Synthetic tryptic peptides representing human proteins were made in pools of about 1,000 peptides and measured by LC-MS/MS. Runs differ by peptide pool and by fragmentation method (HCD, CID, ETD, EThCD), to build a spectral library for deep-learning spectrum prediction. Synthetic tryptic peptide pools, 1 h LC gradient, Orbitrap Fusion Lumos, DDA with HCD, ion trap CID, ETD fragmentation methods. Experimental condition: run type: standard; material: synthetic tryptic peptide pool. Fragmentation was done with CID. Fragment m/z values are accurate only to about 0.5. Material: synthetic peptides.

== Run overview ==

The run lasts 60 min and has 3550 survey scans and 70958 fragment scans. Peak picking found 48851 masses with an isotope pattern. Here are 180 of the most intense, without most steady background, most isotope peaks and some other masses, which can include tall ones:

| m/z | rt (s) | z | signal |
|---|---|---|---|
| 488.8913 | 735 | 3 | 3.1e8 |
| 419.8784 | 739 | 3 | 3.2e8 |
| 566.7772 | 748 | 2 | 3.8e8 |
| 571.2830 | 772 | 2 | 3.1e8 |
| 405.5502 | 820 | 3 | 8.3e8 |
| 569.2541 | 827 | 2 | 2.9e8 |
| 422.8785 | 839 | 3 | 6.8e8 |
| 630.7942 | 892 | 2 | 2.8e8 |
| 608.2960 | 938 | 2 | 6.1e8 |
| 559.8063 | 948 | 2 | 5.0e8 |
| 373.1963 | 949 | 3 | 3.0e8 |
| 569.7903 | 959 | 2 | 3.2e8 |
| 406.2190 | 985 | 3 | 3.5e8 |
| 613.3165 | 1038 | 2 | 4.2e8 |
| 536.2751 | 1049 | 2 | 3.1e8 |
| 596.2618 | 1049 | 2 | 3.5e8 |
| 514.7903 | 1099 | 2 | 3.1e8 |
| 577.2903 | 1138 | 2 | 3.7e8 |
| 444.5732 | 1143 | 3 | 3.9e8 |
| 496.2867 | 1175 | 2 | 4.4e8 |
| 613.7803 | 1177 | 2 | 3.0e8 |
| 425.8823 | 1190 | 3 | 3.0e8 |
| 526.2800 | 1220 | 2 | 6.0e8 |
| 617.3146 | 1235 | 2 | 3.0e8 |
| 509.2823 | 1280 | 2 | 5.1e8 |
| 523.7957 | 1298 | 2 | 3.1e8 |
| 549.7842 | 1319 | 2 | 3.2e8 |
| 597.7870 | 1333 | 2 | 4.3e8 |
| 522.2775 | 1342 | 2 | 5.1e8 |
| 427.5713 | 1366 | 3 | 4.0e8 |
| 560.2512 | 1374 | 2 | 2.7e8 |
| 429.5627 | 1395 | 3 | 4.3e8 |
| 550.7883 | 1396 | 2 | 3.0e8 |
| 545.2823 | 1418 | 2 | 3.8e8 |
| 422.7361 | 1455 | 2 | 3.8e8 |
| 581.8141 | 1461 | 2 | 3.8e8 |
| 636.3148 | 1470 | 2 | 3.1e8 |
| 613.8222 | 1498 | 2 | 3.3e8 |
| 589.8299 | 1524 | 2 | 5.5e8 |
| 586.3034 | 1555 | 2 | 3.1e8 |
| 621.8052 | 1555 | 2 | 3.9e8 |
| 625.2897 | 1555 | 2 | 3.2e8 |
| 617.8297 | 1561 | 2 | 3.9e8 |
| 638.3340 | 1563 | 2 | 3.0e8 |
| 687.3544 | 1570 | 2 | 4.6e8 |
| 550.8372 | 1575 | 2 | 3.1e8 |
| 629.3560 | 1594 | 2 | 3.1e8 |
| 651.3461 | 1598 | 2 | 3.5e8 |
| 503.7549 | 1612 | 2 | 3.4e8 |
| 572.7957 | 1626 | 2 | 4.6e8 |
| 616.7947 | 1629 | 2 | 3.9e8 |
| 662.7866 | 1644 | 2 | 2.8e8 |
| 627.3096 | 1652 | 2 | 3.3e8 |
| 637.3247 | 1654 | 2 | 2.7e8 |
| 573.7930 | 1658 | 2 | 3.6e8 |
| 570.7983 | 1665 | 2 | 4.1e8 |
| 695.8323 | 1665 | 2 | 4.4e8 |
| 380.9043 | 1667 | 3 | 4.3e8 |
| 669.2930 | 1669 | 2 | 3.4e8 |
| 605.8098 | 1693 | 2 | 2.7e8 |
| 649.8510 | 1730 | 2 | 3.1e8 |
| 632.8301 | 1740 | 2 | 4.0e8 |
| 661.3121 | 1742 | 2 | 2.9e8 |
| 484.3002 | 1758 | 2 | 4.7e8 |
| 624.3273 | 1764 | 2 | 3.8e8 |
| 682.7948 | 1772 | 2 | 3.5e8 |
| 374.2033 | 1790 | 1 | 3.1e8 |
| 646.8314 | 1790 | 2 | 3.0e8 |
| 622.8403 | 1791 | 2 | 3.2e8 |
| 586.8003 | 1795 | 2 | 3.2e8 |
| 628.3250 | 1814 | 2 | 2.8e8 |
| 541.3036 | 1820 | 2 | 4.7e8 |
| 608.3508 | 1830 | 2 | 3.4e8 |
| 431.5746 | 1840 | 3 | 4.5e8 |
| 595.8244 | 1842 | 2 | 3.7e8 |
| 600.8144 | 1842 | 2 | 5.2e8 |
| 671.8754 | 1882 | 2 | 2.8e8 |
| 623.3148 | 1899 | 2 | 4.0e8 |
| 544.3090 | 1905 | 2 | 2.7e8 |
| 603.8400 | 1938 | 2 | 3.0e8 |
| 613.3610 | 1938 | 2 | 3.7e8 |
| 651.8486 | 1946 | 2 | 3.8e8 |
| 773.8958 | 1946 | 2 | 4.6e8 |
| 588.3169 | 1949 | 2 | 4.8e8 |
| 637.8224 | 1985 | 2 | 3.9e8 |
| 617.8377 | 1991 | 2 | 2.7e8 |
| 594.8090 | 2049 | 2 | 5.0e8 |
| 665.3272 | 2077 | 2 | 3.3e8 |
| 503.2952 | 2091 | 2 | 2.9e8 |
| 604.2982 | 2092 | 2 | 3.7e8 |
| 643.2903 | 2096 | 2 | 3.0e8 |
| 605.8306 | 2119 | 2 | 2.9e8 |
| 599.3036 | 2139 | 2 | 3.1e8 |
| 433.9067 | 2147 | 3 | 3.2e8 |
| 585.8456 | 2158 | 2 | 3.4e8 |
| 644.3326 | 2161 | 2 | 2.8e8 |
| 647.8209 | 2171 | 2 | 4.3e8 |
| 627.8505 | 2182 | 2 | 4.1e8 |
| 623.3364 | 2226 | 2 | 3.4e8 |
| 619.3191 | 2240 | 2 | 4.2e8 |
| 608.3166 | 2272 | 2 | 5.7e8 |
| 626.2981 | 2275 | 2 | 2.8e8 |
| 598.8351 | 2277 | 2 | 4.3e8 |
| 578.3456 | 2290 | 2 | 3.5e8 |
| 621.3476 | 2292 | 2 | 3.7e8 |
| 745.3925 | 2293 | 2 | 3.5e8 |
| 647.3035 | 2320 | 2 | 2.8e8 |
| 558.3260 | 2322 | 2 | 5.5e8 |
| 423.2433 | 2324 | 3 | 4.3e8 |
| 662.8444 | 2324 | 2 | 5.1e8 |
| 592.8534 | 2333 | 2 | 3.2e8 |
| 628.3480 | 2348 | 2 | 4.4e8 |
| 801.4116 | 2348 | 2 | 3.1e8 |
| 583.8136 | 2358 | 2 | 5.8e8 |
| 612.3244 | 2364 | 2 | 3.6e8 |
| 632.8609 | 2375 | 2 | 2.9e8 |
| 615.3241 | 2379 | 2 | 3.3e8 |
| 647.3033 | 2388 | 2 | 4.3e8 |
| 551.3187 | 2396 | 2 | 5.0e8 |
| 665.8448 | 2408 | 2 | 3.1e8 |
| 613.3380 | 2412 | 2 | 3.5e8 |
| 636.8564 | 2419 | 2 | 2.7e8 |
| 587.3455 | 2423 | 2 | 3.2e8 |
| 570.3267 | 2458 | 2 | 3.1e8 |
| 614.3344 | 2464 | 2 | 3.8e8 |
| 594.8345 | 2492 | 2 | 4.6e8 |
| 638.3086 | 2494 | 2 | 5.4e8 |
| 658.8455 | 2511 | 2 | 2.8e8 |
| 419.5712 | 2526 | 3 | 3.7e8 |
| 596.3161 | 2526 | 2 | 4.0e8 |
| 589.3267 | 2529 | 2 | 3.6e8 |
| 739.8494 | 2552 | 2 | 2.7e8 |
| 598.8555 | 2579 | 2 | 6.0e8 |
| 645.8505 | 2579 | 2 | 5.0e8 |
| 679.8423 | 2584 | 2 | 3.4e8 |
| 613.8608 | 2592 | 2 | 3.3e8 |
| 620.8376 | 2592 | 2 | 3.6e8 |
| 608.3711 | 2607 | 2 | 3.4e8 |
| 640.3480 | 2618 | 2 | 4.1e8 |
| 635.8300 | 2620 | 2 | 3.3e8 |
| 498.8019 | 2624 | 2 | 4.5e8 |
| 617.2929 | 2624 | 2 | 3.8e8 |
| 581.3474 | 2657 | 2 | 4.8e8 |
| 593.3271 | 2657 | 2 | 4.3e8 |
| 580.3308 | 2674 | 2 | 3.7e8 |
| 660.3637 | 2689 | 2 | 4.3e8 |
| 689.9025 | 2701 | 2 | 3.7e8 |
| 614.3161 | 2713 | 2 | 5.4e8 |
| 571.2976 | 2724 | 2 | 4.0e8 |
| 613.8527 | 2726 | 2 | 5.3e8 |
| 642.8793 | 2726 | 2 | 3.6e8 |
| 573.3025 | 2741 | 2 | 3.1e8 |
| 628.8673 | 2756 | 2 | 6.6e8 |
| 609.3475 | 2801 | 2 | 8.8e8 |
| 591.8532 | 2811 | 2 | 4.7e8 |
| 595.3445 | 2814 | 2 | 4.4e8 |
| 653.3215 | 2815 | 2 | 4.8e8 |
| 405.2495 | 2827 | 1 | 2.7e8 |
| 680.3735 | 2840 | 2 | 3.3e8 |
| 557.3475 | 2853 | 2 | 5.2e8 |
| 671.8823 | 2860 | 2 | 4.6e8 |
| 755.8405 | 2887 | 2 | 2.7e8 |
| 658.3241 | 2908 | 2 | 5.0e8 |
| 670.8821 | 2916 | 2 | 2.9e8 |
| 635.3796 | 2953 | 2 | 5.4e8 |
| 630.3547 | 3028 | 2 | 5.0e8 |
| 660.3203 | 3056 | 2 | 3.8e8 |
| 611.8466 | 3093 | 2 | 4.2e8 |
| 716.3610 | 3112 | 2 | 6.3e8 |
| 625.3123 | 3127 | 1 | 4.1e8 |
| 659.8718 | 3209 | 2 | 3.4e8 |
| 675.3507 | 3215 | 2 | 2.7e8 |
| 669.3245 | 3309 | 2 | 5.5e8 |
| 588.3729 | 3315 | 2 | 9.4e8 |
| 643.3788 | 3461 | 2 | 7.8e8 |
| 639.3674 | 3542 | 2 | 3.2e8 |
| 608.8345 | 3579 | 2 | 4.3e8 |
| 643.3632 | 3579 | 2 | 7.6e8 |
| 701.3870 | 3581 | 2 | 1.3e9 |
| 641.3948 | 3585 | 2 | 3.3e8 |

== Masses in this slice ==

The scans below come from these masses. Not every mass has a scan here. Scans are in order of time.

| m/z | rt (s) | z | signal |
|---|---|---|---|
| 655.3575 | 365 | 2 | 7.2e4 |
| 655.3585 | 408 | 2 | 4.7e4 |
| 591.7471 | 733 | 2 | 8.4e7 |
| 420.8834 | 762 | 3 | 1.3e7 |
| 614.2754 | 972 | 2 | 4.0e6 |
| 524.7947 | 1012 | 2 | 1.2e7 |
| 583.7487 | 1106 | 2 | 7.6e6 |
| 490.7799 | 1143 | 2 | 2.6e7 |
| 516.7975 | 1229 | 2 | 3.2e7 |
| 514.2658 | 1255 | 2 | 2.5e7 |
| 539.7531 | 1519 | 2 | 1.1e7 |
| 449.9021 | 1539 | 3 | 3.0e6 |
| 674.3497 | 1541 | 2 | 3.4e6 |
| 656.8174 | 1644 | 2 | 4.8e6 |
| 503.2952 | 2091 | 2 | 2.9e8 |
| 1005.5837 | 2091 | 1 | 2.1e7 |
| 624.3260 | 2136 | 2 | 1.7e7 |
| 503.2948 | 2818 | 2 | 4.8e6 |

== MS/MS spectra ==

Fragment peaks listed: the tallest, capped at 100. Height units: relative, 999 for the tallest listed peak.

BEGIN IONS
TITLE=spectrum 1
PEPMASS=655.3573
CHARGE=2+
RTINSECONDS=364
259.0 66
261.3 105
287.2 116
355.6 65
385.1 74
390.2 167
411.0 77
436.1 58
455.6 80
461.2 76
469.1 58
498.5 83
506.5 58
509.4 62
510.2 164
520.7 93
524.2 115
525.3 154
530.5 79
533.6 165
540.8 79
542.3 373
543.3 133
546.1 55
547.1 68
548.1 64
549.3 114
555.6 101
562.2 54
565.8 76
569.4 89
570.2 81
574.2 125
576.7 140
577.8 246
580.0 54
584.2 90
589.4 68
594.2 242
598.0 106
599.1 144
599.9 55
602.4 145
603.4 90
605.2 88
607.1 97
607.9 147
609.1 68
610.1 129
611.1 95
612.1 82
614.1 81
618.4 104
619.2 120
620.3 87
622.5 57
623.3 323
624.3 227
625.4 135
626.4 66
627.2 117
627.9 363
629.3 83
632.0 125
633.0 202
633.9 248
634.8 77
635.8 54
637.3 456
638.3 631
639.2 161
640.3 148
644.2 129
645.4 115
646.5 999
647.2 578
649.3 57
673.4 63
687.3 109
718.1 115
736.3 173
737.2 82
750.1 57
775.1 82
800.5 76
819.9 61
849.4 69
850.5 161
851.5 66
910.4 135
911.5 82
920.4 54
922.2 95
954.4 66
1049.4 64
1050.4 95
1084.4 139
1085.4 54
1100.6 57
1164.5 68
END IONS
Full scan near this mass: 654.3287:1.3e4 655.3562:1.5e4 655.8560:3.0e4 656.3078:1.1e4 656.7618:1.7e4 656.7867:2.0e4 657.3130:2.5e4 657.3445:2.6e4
Leading candidate: IFEALLIM(+15.99)ESK
Match confidence: confident
Other candidates: -
Matched peaks: {"b2": 261.3, "b3": 390.2, "b4": 461.2, "y4": 510.2, "y9^2": 525.3, "b5": 574.2, "y5": 623.3, "parent-18^2": 646.5, "parent-17^2": 647.2, "b6": 687.3, "y6": 736.3, "y6 M+1": 737.2, "b7": 800.5, "y7": 849.4, "y8": 920.4}

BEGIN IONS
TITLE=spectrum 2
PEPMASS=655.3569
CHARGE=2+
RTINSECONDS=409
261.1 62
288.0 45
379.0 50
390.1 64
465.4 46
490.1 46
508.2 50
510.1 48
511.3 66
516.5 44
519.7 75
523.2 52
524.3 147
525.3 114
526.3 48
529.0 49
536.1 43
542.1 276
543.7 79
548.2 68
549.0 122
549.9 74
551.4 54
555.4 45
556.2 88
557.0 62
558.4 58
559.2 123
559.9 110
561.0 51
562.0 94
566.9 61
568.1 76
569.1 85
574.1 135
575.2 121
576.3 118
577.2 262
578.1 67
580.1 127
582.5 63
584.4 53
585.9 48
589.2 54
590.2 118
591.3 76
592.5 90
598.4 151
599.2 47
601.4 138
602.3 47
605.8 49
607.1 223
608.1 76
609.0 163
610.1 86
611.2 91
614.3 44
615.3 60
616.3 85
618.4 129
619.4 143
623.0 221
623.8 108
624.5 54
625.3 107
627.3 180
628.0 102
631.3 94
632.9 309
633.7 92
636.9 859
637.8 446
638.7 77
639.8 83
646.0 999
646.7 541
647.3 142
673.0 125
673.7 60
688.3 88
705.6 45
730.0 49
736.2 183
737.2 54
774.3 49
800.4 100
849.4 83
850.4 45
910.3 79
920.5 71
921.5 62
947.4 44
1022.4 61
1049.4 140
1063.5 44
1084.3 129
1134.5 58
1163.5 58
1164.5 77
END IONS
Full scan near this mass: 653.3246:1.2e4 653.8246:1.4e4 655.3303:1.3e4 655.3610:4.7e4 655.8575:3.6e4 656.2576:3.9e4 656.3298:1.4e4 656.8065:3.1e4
Same precursor as scan 1. Recurring here: scan 1's b3, b5, b7, y4, y5, y6, y7 and y8.
Leading candidate: IFEALLIM(+15.99)ESK
Match confidence: confident
Other candidates: -
Matched peaks: {"b2": 261.1, "b3": 390.1, "y4": 510.1, "b5-18": 556.2, "b5": 574.1, "y5": 623.0, "y5 M+1": 623.8, "parent-18^2": 646.0, "y6": 736.2, "y6 M+1": 737.2, "b7": 800.4, "y7": 849.4, "y7 M+1": 850.4, "y8": 920.5, "b8": 947.4, "y9": 1049.4, "b10": 1163.5}

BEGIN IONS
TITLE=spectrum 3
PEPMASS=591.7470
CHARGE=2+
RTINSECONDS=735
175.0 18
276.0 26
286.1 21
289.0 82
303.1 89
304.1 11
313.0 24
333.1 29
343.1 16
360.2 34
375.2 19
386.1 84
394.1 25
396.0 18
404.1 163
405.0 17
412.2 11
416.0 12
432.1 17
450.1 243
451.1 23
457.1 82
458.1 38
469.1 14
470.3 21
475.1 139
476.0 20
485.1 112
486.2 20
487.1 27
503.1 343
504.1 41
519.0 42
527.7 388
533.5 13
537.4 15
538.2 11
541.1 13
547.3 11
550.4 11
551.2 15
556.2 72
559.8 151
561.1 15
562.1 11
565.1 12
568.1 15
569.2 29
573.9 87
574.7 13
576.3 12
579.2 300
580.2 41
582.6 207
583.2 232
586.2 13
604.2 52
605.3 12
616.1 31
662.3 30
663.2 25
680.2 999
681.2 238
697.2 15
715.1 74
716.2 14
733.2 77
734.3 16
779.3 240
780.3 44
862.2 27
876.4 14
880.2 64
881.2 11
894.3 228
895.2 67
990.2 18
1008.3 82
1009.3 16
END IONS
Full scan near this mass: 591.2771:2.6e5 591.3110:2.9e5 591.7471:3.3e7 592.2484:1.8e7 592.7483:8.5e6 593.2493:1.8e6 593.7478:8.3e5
Leading candidate: AGC(+57.02)DVTEM(+15.99)QR
Match confidence: confident
Other candidates: -
Matched peaks: {"y2-17": 286.1, "b3": 289.0, "y2": 303.1, "b4-18": 386.1, "b4": 404.1, "b4 M+1": 405.0, "y3": 450.1, "y3 M+1": 451.1, "a5": 475.1, "b5-18": 485.1, "b5-18 M+1": 486.2, "b5": 503.1, "b5 M+1": 504.1, "y8^2": 527.7, "y9^2": 556.2, "y4": 579.2, "y4 M+1": 580.2, "parent-18^2": 582.6, "b6": 604.2, "b6 M+1": 605.3, "y5-18": 662.3, "y5": 680.2, "y5 M+1": 681.2, "b7-18": 715.1, "b7-18 M+1": 716.2, "b7": 733.2, "b7 M+1": 734.3, "y6": 779.3, "y6 M+1": 780.3, "b8-18": 862.2, "b8": 880.2, "b8 M+1": 881.2, "y7": 894.3, "y7 M+1": 895.2, "b9": 1008.3, "b9 M+1": 1009.3}

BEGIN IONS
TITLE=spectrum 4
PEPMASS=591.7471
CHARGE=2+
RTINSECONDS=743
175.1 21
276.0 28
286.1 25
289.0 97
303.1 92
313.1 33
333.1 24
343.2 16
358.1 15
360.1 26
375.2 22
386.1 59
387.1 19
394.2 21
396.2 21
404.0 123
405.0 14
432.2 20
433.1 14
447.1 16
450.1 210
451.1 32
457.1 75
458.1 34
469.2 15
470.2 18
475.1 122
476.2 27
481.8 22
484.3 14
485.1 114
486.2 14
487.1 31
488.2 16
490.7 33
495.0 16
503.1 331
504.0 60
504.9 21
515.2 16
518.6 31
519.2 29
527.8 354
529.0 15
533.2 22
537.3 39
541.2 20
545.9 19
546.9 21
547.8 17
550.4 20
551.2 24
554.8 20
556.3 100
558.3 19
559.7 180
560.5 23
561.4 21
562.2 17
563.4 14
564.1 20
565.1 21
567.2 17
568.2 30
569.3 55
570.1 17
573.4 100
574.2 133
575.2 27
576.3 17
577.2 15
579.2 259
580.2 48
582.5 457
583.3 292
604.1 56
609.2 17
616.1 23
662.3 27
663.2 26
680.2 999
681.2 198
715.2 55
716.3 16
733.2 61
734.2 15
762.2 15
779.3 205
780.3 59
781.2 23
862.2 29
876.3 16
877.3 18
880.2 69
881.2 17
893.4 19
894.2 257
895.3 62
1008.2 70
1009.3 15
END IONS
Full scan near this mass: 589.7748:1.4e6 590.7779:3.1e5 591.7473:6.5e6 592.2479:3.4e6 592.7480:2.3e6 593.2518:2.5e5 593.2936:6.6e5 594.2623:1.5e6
Same precursor as scan 3 and at about the same time. The peaks in common include scan 3's y2, y3, y4, y5, y6, y7, y8^2 and y9^2.
Leading candidate: AGC(+57.02)DVTEM(+15.99)QR
Match confidence: confident
Other candidates: -
Matched peaks: {"y1": 175.1, "y2-17": 286.1, "b3": 289.0, "y2": 303.1, "b4-18": 386.1, "b4-18 M+1": 387.1, "b4": 404.0, "b4 M+1": 405.0, "y3": 450.1, "y3 M+1": 451.1, "a5": 475.1, "b5-18": 485.1, "b5-18 M+1": 486.2, "b5": 503.1, "b5 M+1": 504.0, "y8^2": 527.8, "y9^2": 556.3, "y4": 579.2, "y4 M+1": 580.2, "parent-18^2": 582.5, "b6": 604.1, "y5-18": 662.3, "y5": 680.2, "y5 M+1": 681.2, "b7-18": 715.2, "b7-18 M+1": 716.3, "b7": 733.2, "b7 M+1": 734.2, "y6": 779.3, "y6 M+1": 780.3, "b8-18": 862.2, "b8": 880.2, "b8 M+1": 881.2, "y7": 894.2, "y7 M+1": 895.3, "b9": 1008.2, "b9 M+1": 1009.3}

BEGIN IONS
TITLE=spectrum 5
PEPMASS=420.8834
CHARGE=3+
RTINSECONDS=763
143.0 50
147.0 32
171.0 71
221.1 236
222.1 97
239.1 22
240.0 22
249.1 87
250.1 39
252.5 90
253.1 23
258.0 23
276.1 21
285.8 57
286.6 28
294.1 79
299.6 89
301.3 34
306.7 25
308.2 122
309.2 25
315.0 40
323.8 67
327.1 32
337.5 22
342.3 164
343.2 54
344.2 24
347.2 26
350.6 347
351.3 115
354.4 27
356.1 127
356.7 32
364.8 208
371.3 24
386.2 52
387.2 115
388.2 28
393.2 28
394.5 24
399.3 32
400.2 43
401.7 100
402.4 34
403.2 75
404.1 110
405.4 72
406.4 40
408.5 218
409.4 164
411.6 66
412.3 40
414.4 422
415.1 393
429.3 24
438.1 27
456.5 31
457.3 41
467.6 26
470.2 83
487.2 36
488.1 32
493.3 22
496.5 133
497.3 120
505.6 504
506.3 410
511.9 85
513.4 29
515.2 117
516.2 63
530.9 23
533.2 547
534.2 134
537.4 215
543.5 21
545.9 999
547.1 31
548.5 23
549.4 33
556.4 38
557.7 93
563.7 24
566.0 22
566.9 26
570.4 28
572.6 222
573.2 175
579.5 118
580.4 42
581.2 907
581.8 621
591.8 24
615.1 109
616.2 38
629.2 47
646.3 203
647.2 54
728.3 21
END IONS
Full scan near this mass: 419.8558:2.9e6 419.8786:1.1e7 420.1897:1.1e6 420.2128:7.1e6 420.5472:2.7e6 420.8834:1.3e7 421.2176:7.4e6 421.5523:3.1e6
Leading candidate: VARC(+57.02)QLEQEK
Match confidence: confident
Other candidates: -
Matched peaks: {"b2": 171.0, "y2": 276.1, "b5^2": 308.2, "b3": 327.1, "b6^2": 364.8, "y3-17": 387.2, "y3-17 M+1": 388.2, "y3": 404.1, "b4-17": 470.2, "b4": 487.2, "y4-18": 515.2, "y4": 533.2, "y4 M+1": 534.2, "y8^2": 545.9, "b9^2": 557.7, "y9^2": 581.2, "b5": 615.1, "b5 M+1": 616.2, "y5": 646.3, "y5 M+1": 647.2}

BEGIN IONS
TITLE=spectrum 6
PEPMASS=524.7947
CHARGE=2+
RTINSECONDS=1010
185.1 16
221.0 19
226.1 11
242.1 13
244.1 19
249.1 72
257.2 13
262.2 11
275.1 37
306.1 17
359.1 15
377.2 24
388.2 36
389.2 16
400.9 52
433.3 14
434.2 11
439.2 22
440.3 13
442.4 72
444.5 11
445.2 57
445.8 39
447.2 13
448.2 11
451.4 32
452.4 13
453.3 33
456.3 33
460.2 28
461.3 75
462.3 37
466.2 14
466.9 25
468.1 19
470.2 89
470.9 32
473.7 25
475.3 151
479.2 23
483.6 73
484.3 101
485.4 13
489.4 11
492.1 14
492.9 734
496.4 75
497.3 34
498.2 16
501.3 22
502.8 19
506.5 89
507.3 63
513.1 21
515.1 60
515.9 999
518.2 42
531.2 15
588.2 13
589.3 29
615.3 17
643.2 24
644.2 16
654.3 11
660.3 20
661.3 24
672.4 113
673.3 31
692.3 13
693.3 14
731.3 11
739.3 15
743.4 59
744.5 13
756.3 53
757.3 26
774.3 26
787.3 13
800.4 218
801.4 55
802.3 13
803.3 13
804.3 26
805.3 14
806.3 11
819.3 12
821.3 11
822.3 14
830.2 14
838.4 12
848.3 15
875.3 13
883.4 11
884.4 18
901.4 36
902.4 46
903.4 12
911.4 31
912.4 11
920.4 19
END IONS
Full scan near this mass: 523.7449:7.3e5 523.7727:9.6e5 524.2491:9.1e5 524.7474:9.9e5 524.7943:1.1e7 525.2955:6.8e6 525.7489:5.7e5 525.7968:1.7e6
Leading candidate: M(+15.99)TGAGNILKK
Match confidence: confident
Other candidates: -
Matched peaks: {"b2": 249.1, "y2": 275.1, "b4": 377.2, "y3": 388.2, "y4-17": 484.3, "y4-17 M+1": 485.4, "y4": 501.3, "parent-18^2": 515.9, "b7-18": 643.2, "b7": 661.3, "y6": 672.4, "y6 M+1": 673.3, "y7": 743.4, "y7 M+1": 744.5, "b8-18": 756.3, "b8": 774.3, "y8": 800.4, "y8 M+1": 801.4, "y9": 901.4, "b9": 902.4, "b9 M+1": 903.4}

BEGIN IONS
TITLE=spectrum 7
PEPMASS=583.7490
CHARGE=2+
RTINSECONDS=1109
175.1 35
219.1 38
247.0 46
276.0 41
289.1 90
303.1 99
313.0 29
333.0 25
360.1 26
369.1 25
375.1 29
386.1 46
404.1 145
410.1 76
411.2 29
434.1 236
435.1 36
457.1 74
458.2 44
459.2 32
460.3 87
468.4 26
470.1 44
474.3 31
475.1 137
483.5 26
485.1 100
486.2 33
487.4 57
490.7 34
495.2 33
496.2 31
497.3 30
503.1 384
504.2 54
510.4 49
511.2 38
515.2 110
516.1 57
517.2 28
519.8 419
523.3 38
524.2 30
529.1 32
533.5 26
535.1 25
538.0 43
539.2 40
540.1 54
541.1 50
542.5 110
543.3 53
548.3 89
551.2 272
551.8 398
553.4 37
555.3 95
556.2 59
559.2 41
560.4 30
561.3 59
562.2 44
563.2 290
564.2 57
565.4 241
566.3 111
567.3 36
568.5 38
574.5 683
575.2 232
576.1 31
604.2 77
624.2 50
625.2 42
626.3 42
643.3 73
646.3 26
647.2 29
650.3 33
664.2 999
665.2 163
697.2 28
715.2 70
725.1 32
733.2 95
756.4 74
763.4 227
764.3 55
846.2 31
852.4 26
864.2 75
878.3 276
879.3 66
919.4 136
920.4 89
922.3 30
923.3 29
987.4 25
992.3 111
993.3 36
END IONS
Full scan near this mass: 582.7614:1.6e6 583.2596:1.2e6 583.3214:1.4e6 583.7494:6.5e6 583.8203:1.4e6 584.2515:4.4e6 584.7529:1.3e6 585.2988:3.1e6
Against scan 3, this peptide measures about 16.00 Da lighter. Recurring here: scan 3's b3, b4, b5, b6, b7 and y2. Moved by the same mass: that scan's b8 to 864.2, b9 to 992.3, y3 to 434.1, y4 to 563.2, y5 to 664.2.
Leading candidate: AGC(+57.02)DVTEMQR
Match confidence: confident
Other candidates: -
Matched peaks: {"y1": 175.1, "b3": 289.1, "y2": 303.1, "b4-18": 386.1, "b4": 404.1, "y3": 434.1, "y3 M+1": 435.1, "a5": 475.1, "b5-18": 485.1, "b5-18 M+1": 486.2, "b5": 503.1, "b5 M+1": 504.2, "y8^2": 519.8, "y9^2": 548.3, "y4": 563.2, "y4 M+1": 564.2, "parent-18^2": 574.5, "b6": 604.2, "y5-18": 646.3, "y5": 664.2, "y5 M+1": 665.2, "b7-18": 715.2, "b7": 733.2, "y6": 763.4, "y6 M+1": 764.3, "b8-18": 846.2, "b8": 864.2, "y7": 878.3, "y7 M+1": 879.3, "b9": 992.3, "b9 M+1": 993.3}

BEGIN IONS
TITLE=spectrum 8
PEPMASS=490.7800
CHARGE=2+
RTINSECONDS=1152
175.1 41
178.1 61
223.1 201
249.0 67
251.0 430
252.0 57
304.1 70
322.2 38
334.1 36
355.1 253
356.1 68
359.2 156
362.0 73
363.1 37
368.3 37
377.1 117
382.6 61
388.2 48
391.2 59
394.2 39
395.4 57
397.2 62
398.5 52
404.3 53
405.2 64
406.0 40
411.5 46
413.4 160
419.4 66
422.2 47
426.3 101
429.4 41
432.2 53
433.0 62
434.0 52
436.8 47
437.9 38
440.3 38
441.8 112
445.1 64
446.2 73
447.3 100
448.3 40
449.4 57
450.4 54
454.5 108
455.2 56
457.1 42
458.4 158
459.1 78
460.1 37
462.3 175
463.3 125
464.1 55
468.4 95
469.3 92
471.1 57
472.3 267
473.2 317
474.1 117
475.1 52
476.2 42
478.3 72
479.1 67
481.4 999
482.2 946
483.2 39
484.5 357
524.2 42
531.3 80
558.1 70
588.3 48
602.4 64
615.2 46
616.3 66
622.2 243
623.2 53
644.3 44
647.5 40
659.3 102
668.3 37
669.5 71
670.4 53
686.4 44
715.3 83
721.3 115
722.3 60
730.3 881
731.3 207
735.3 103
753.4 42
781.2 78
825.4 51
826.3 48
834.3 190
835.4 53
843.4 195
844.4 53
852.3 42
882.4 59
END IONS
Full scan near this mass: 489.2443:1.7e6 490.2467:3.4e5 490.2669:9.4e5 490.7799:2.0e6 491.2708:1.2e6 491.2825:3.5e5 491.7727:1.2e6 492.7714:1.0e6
Leading candidate: HLAQGDVLK
Match confidence: confident
Other candidates: -
Matched peaks: {"a2": 223.1, "b2": 251.0, "b3-18": 304.1, "b3": 322.2, "y3": 359.2, "b4-18": 432.2, "parent-18^2": 481.4, "b6": 622.2, "b6 M+1": 623.2, "y6": 659.3, "b7": 721.3, "b7 M+1": 722.3, "y7": 730.3, "y7 M+1": 731.3, "y8-18": 825.4, "b8": 834.3, "b8 M+1": 835.4, "y8": 843.4, "y8 M+1": 844.4}

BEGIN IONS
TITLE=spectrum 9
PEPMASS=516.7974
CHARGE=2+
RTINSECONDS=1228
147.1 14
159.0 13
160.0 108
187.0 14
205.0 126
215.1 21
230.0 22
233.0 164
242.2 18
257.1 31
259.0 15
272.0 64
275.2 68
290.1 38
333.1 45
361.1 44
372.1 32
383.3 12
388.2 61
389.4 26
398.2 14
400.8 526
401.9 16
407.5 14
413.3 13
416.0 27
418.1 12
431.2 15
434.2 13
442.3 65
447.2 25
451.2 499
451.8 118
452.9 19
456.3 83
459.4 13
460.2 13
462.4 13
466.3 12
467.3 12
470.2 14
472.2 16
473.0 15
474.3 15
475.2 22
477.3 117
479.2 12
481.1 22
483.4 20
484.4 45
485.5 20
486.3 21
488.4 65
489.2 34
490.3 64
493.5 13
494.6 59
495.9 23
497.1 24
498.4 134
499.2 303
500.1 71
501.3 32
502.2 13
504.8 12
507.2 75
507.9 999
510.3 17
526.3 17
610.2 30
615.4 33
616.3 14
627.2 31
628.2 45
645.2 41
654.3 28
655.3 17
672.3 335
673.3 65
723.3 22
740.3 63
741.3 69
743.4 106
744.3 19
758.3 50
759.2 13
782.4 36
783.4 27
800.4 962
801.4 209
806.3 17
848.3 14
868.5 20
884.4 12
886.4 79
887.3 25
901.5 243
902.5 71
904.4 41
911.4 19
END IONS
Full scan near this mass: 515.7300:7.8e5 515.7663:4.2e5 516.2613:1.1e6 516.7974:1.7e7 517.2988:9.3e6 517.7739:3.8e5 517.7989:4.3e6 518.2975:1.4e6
Against scan 6, this peptide measures about 15.99 Da lighter. Recurring here: that scan's y2, y3, y4, y6, y7, y8 and y9. Moved by the same mass: scan 6's b2 to 233.0, b4 to 361.1, b7 to 645.2, b8 to 758.3, b9 to 886.4.
Leading candidate: MTGAGNILKK
Match confidence: confident
Other candidates: -
Matched peaks: {"a2": 205.0, "b2-18": 215.1, "b2": 233.0, "b3-18": 272.0, "y2": 275.2, "b3": 290.1, "a4": 333.1, "b4": 361.1, "y3": 388.2, "y8^2": 400.8, "y9^2": 451.2, "y4-18": 483.4, "y4": 501.3, "y4 M+1": 502.2, "parent-18^2": 507.9, "y5": 615.4, "y5 M+1": 616.3, "b7-18": 627.2, "b7-17": 628.2, "b7": 645.2, "y6": 672.3, "y6 M+1": 673.3, "b8-18": 740.3, "b8-17": 741.3, "y7": 743.4, "y7 M+1": 744.3, "b8": 758.3, "b8 M+1": 759.2, "y8-18": 782.4, "y8": 800.4, "y8 M+1": 801.4, "b9": 886.4, "b9 M+1": 887.3, "y9": 901.5, "y9 M+1": 902.5}

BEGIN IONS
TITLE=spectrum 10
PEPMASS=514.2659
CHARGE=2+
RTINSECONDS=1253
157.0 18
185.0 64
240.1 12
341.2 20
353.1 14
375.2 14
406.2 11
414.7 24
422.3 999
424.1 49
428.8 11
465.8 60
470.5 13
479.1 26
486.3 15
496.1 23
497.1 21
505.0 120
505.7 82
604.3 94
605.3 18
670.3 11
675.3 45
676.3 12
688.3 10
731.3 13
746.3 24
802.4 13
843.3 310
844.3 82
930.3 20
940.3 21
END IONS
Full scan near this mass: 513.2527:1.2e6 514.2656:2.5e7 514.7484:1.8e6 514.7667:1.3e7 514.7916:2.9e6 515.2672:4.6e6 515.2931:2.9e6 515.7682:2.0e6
Leading candidate: PSPAAPC(+57.02)LSK
Match confidence: confident
Other candidates: -
Matched peaks: {"a2": 157.0, "b2": 185.0, "b4": 353.1, "b5-18": 406.2, "y8^2": 422.3, "b5": 424.1, "y9^2": 465.8, "parent-18^2": 505.0, "y5": 604.3, "y5 M+1": 605.3, "y6": 675.3, "y6 M+1": 676.3, "y7": 746.3, "y8": 843.3, "y8 M+1": 844.3}

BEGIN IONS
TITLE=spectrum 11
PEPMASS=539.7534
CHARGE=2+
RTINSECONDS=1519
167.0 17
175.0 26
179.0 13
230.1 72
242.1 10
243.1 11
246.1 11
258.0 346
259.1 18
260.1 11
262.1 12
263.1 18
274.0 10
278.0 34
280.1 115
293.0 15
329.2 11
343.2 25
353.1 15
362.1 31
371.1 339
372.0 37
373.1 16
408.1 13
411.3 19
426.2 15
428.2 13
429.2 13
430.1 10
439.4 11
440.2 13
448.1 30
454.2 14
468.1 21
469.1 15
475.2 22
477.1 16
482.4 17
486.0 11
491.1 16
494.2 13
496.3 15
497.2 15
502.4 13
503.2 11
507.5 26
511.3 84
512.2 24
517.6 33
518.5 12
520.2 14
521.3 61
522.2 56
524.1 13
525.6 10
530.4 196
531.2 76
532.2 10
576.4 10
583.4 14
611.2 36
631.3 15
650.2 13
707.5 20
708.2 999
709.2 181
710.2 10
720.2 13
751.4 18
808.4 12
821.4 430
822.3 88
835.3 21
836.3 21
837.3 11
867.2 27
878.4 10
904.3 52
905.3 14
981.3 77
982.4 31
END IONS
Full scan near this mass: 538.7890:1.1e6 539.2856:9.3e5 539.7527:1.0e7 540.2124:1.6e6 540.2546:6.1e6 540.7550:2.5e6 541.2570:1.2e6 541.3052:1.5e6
Leading candidate: PC(+57.02)LPYSADR
Match confidence: confident
Other candidates: -
Matched peaks: {"y1": 175.0, "a2": 230.1, "b2": 258.0, "b3": 371.1, "b3 M+1": 372.0, "y4": 448.1, "b4": 468.1, "parent-18^2": 530.4, "y5": 611.2, "y6": 708.2, "y6 M+1": 709.2, "y7": 821.4, "y7 M+1": 822.3, "b8": 904.3, "b8 M+1": 905.3, "y8": 981.3, "y8 M+1": 982.4}

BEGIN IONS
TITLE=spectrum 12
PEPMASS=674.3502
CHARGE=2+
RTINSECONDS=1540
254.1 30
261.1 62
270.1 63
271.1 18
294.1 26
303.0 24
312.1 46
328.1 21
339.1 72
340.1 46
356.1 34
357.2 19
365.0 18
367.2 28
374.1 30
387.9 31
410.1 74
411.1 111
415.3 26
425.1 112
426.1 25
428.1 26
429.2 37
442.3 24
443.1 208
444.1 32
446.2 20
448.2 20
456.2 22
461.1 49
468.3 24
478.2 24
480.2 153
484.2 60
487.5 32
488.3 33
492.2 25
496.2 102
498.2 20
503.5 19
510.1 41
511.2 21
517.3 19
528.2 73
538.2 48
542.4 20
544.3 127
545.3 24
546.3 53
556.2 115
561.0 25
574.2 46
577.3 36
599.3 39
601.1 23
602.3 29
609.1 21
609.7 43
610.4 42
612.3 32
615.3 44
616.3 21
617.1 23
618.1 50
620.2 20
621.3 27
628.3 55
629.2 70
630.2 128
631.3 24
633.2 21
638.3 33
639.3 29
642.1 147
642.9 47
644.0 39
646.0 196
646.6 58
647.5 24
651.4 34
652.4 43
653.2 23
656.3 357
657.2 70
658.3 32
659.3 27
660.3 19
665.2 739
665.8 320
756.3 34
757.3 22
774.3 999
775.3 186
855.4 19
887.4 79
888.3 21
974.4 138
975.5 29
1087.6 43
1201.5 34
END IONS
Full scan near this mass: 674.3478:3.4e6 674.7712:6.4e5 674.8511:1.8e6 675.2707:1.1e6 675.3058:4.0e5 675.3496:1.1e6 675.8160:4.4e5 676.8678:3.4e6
Leading candidate: EMLSIPSGSGNKK
Match confidence: confident
Other candidates: -
Matched peaks: {"b2": 261.1, "b3-18": 356.1, "b3": 374.1, "y4-17": 429.2, "b4-18": 443.1, "b4-18 M+1": 444.1, "y4": 446.2, "b4": 461.1, "y11^2": 544.3, "a5": 546.3, "b5-18": 556.2, "b5": 574.2, "parent-18^2": 665.2, "y8-18": 756.3, "y8": 774.3, "y8 M+1": 775.3, "y9": 887.4, "y9 M+1": 888.3, "y10": 974.4, "y10 M+1": 975.5, "y11": 1087.6}

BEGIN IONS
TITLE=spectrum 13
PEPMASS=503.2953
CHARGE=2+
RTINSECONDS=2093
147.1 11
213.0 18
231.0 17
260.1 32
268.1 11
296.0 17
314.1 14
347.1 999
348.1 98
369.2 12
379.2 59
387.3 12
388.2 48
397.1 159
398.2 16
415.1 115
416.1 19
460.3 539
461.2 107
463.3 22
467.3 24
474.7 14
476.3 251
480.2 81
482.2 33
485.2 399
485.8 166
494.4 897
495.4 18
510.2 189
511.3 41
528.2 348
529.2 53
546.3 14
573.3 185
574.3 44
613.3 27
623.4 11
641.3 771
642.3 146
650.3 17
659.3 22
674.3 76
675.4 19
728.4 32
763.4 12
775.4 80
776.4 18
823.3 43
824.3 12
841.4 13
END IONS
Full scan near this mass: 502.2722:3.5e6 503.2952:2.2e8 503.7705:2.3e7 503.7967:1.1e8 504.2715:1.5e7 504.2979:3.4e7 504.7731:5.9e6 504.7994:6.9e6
Leading candidate: ETTTLISLK
Match confidence: confident
Other candidates: -
Matched peaks: {"y1": 147.1, "y2": 260.1, "y3": 347.1, "y7-18^2": 379.2, "y7^2": 388.2, "b4-18": 415.1, "b4-18 M+1": 416.1, "y4": 460.3, "y4 M+1": 461.2, "parent-18^2": 494.4, "b5-18": 528.2, "y5": 573.3, "y5 M+1": 574.3, "b6-18": 641.3, "b6-18 M+1": 642.3, "b6": 659.3, "y6": 674.3, "y6 M+1": 675.4, "b7-18": 728.4, "y7": 775.4, "y7 M+1": 776.4}

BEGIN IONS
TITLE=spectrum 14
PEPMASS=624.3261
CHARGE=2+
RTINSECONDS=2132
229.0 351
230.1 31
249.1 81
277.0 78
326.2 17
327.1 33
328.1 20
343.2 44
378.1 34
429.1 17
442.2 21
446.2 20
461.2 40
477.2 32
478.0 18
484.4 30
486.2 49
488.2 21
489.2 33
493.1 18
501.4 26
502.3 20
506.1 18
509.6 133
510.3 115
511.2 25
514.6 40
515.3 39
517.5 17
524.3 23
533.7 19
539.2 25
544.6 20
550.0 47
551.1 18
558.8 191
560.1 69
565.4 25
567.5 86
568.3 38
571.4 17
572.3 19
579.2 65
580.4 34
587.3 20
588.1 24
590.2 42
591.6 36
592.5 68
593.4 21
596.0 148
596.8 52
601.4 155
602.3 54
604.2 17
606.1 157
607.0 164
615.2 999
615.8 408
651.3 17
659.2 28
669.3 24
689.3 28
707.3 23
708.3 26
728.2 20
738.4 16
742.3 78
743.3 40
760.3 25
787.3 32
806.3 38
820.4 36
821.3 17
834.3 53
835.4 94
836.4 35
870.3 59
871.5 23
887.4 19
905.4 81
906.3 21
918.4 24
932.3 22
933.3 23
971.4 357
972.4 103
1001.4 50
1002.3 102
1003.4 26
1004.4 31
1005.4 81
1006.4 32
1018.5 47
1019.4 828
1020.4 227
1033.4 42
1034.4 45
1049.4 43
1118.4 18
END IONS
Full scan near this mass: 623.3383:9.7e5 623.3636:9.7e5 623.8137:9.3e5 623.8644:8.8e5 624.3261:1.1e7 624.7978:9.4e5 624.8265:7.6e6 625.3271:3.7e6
Leading candidate: LYTQYHVNPL
Match confidence: confident
Other candidates: -
Matched peaks: {"y2": 229.0, "a2": 249.1, "b2": 277.0, "y3": 343.2, "b3": 378.1, "y4": 442.2, "b4-18": 488.2, "b4-17": 489.2, "b4": 506.1, "b8^2": 510.3, "b9^2 or y9-18^2": 558.8, "y5": 579.2, "parent-18^2": 615.2, "b5": 669.3, "y6": 742.3, "y6 M+1": 743.3, "b6": 806.3, "y7": 870.3, "y7 M+1": 871.5, "b7-18": 887.4, "b7": 905.4, "b7 M+1": 906.3, "y8": 971.4, "y8 M+1": 972.4, "b8-18": 1001.4, "b8-17": 1002.3, "b8-17 M+1": 1003.4, "b8": 1019.4, "b8 M+1": 1020.4}

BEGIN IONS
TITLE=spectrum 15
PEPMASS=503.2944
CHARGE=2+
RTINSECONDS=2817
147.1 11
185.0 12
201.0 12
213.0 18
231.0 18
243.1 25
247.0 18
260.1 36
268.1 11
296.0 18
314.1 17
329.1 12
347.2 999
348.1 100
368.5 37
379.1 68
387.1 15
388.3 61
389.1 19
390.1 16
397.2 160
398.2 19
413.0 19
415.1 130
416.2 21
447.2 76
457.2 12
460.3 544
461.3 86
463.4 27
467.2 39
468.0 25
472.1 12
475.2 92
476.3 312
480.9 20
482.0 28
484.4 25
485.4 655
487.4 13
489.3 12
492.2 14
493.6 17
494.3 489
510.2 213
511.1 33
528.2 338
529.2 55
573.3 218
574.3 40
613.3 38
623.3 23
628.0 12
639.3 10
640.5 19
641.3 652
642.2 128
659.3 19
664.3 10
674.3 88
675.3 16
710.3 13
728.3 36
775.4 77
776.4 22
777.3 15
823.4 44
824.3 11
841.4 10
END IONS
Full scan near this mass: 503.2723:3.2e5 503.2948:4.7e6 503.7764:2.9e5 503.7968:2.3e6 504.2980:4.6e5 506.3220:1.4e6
The same precursor as scan 13, but 12 min later. The peaks in common include that scan's y2, y3, y4, y5, y6, y7 and y7^2.
Leading candidate: ETTTLISLK
Match confidence: confident
Other candidates: -
Matched peaks: {"y2-17": 243.1, "y2": 260.1, "y3": 347.2, "y7^2": 388.3, "b4-18": 415.1, "b4-18 M+1": 416.2, "y4": 460.3, "y4 M+1": 461.3, "parent-18^2": 494.3, "b5-18": 528.2, "y5": 573.3, "y5 M+1": 574.3, "b6-18": 641.3, "b6-18 M+1": 642.2, "y6": 674.3, "y6 M+1": 675.3, "b7-18": 728.3, "y7": 775.4, "y7 M+1": 776.4}

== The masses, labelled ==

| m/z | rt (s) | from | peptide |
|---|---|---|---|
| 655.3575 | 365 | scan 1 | IFEALLIM(+15.99)ESK |
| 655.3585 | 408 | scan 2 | IFEALLIM(+15.99)ESK |
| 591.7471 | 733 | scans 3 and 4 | AGC(+57.02)DVTEM(+15.99)QR |
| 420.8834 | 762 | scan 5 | VARC(+57.02)QLEQEK |
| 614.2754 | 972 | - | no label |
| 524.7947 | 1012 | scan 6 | M(+15.99)TGAGNILKK |
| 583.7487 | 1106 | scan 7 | AGC(+57.02)DVTEMQR |
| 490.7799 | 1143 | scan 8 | HLAQGDVLK |
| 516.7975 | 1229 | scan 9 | MTGAGNILKK |
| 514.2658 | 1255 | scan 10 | PSPAAPC(+57.02)LSK |
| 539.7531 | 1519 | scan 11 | PC(+57.02)LPYSADR |
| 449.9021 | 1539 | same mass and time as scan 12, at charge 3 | EMLSIPSGSGNKK |
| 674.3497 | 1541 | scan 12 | EMLSIPSGSGNKK |
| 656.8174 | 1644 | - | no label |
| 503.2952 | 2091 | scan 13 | ETTTLISLK |
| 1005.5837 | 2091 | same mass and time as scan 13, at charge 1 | ETTTLISLK |
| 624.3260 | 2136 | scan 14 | LYTQYHVNPL |
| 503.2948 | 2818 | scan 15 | ETTTLISLK |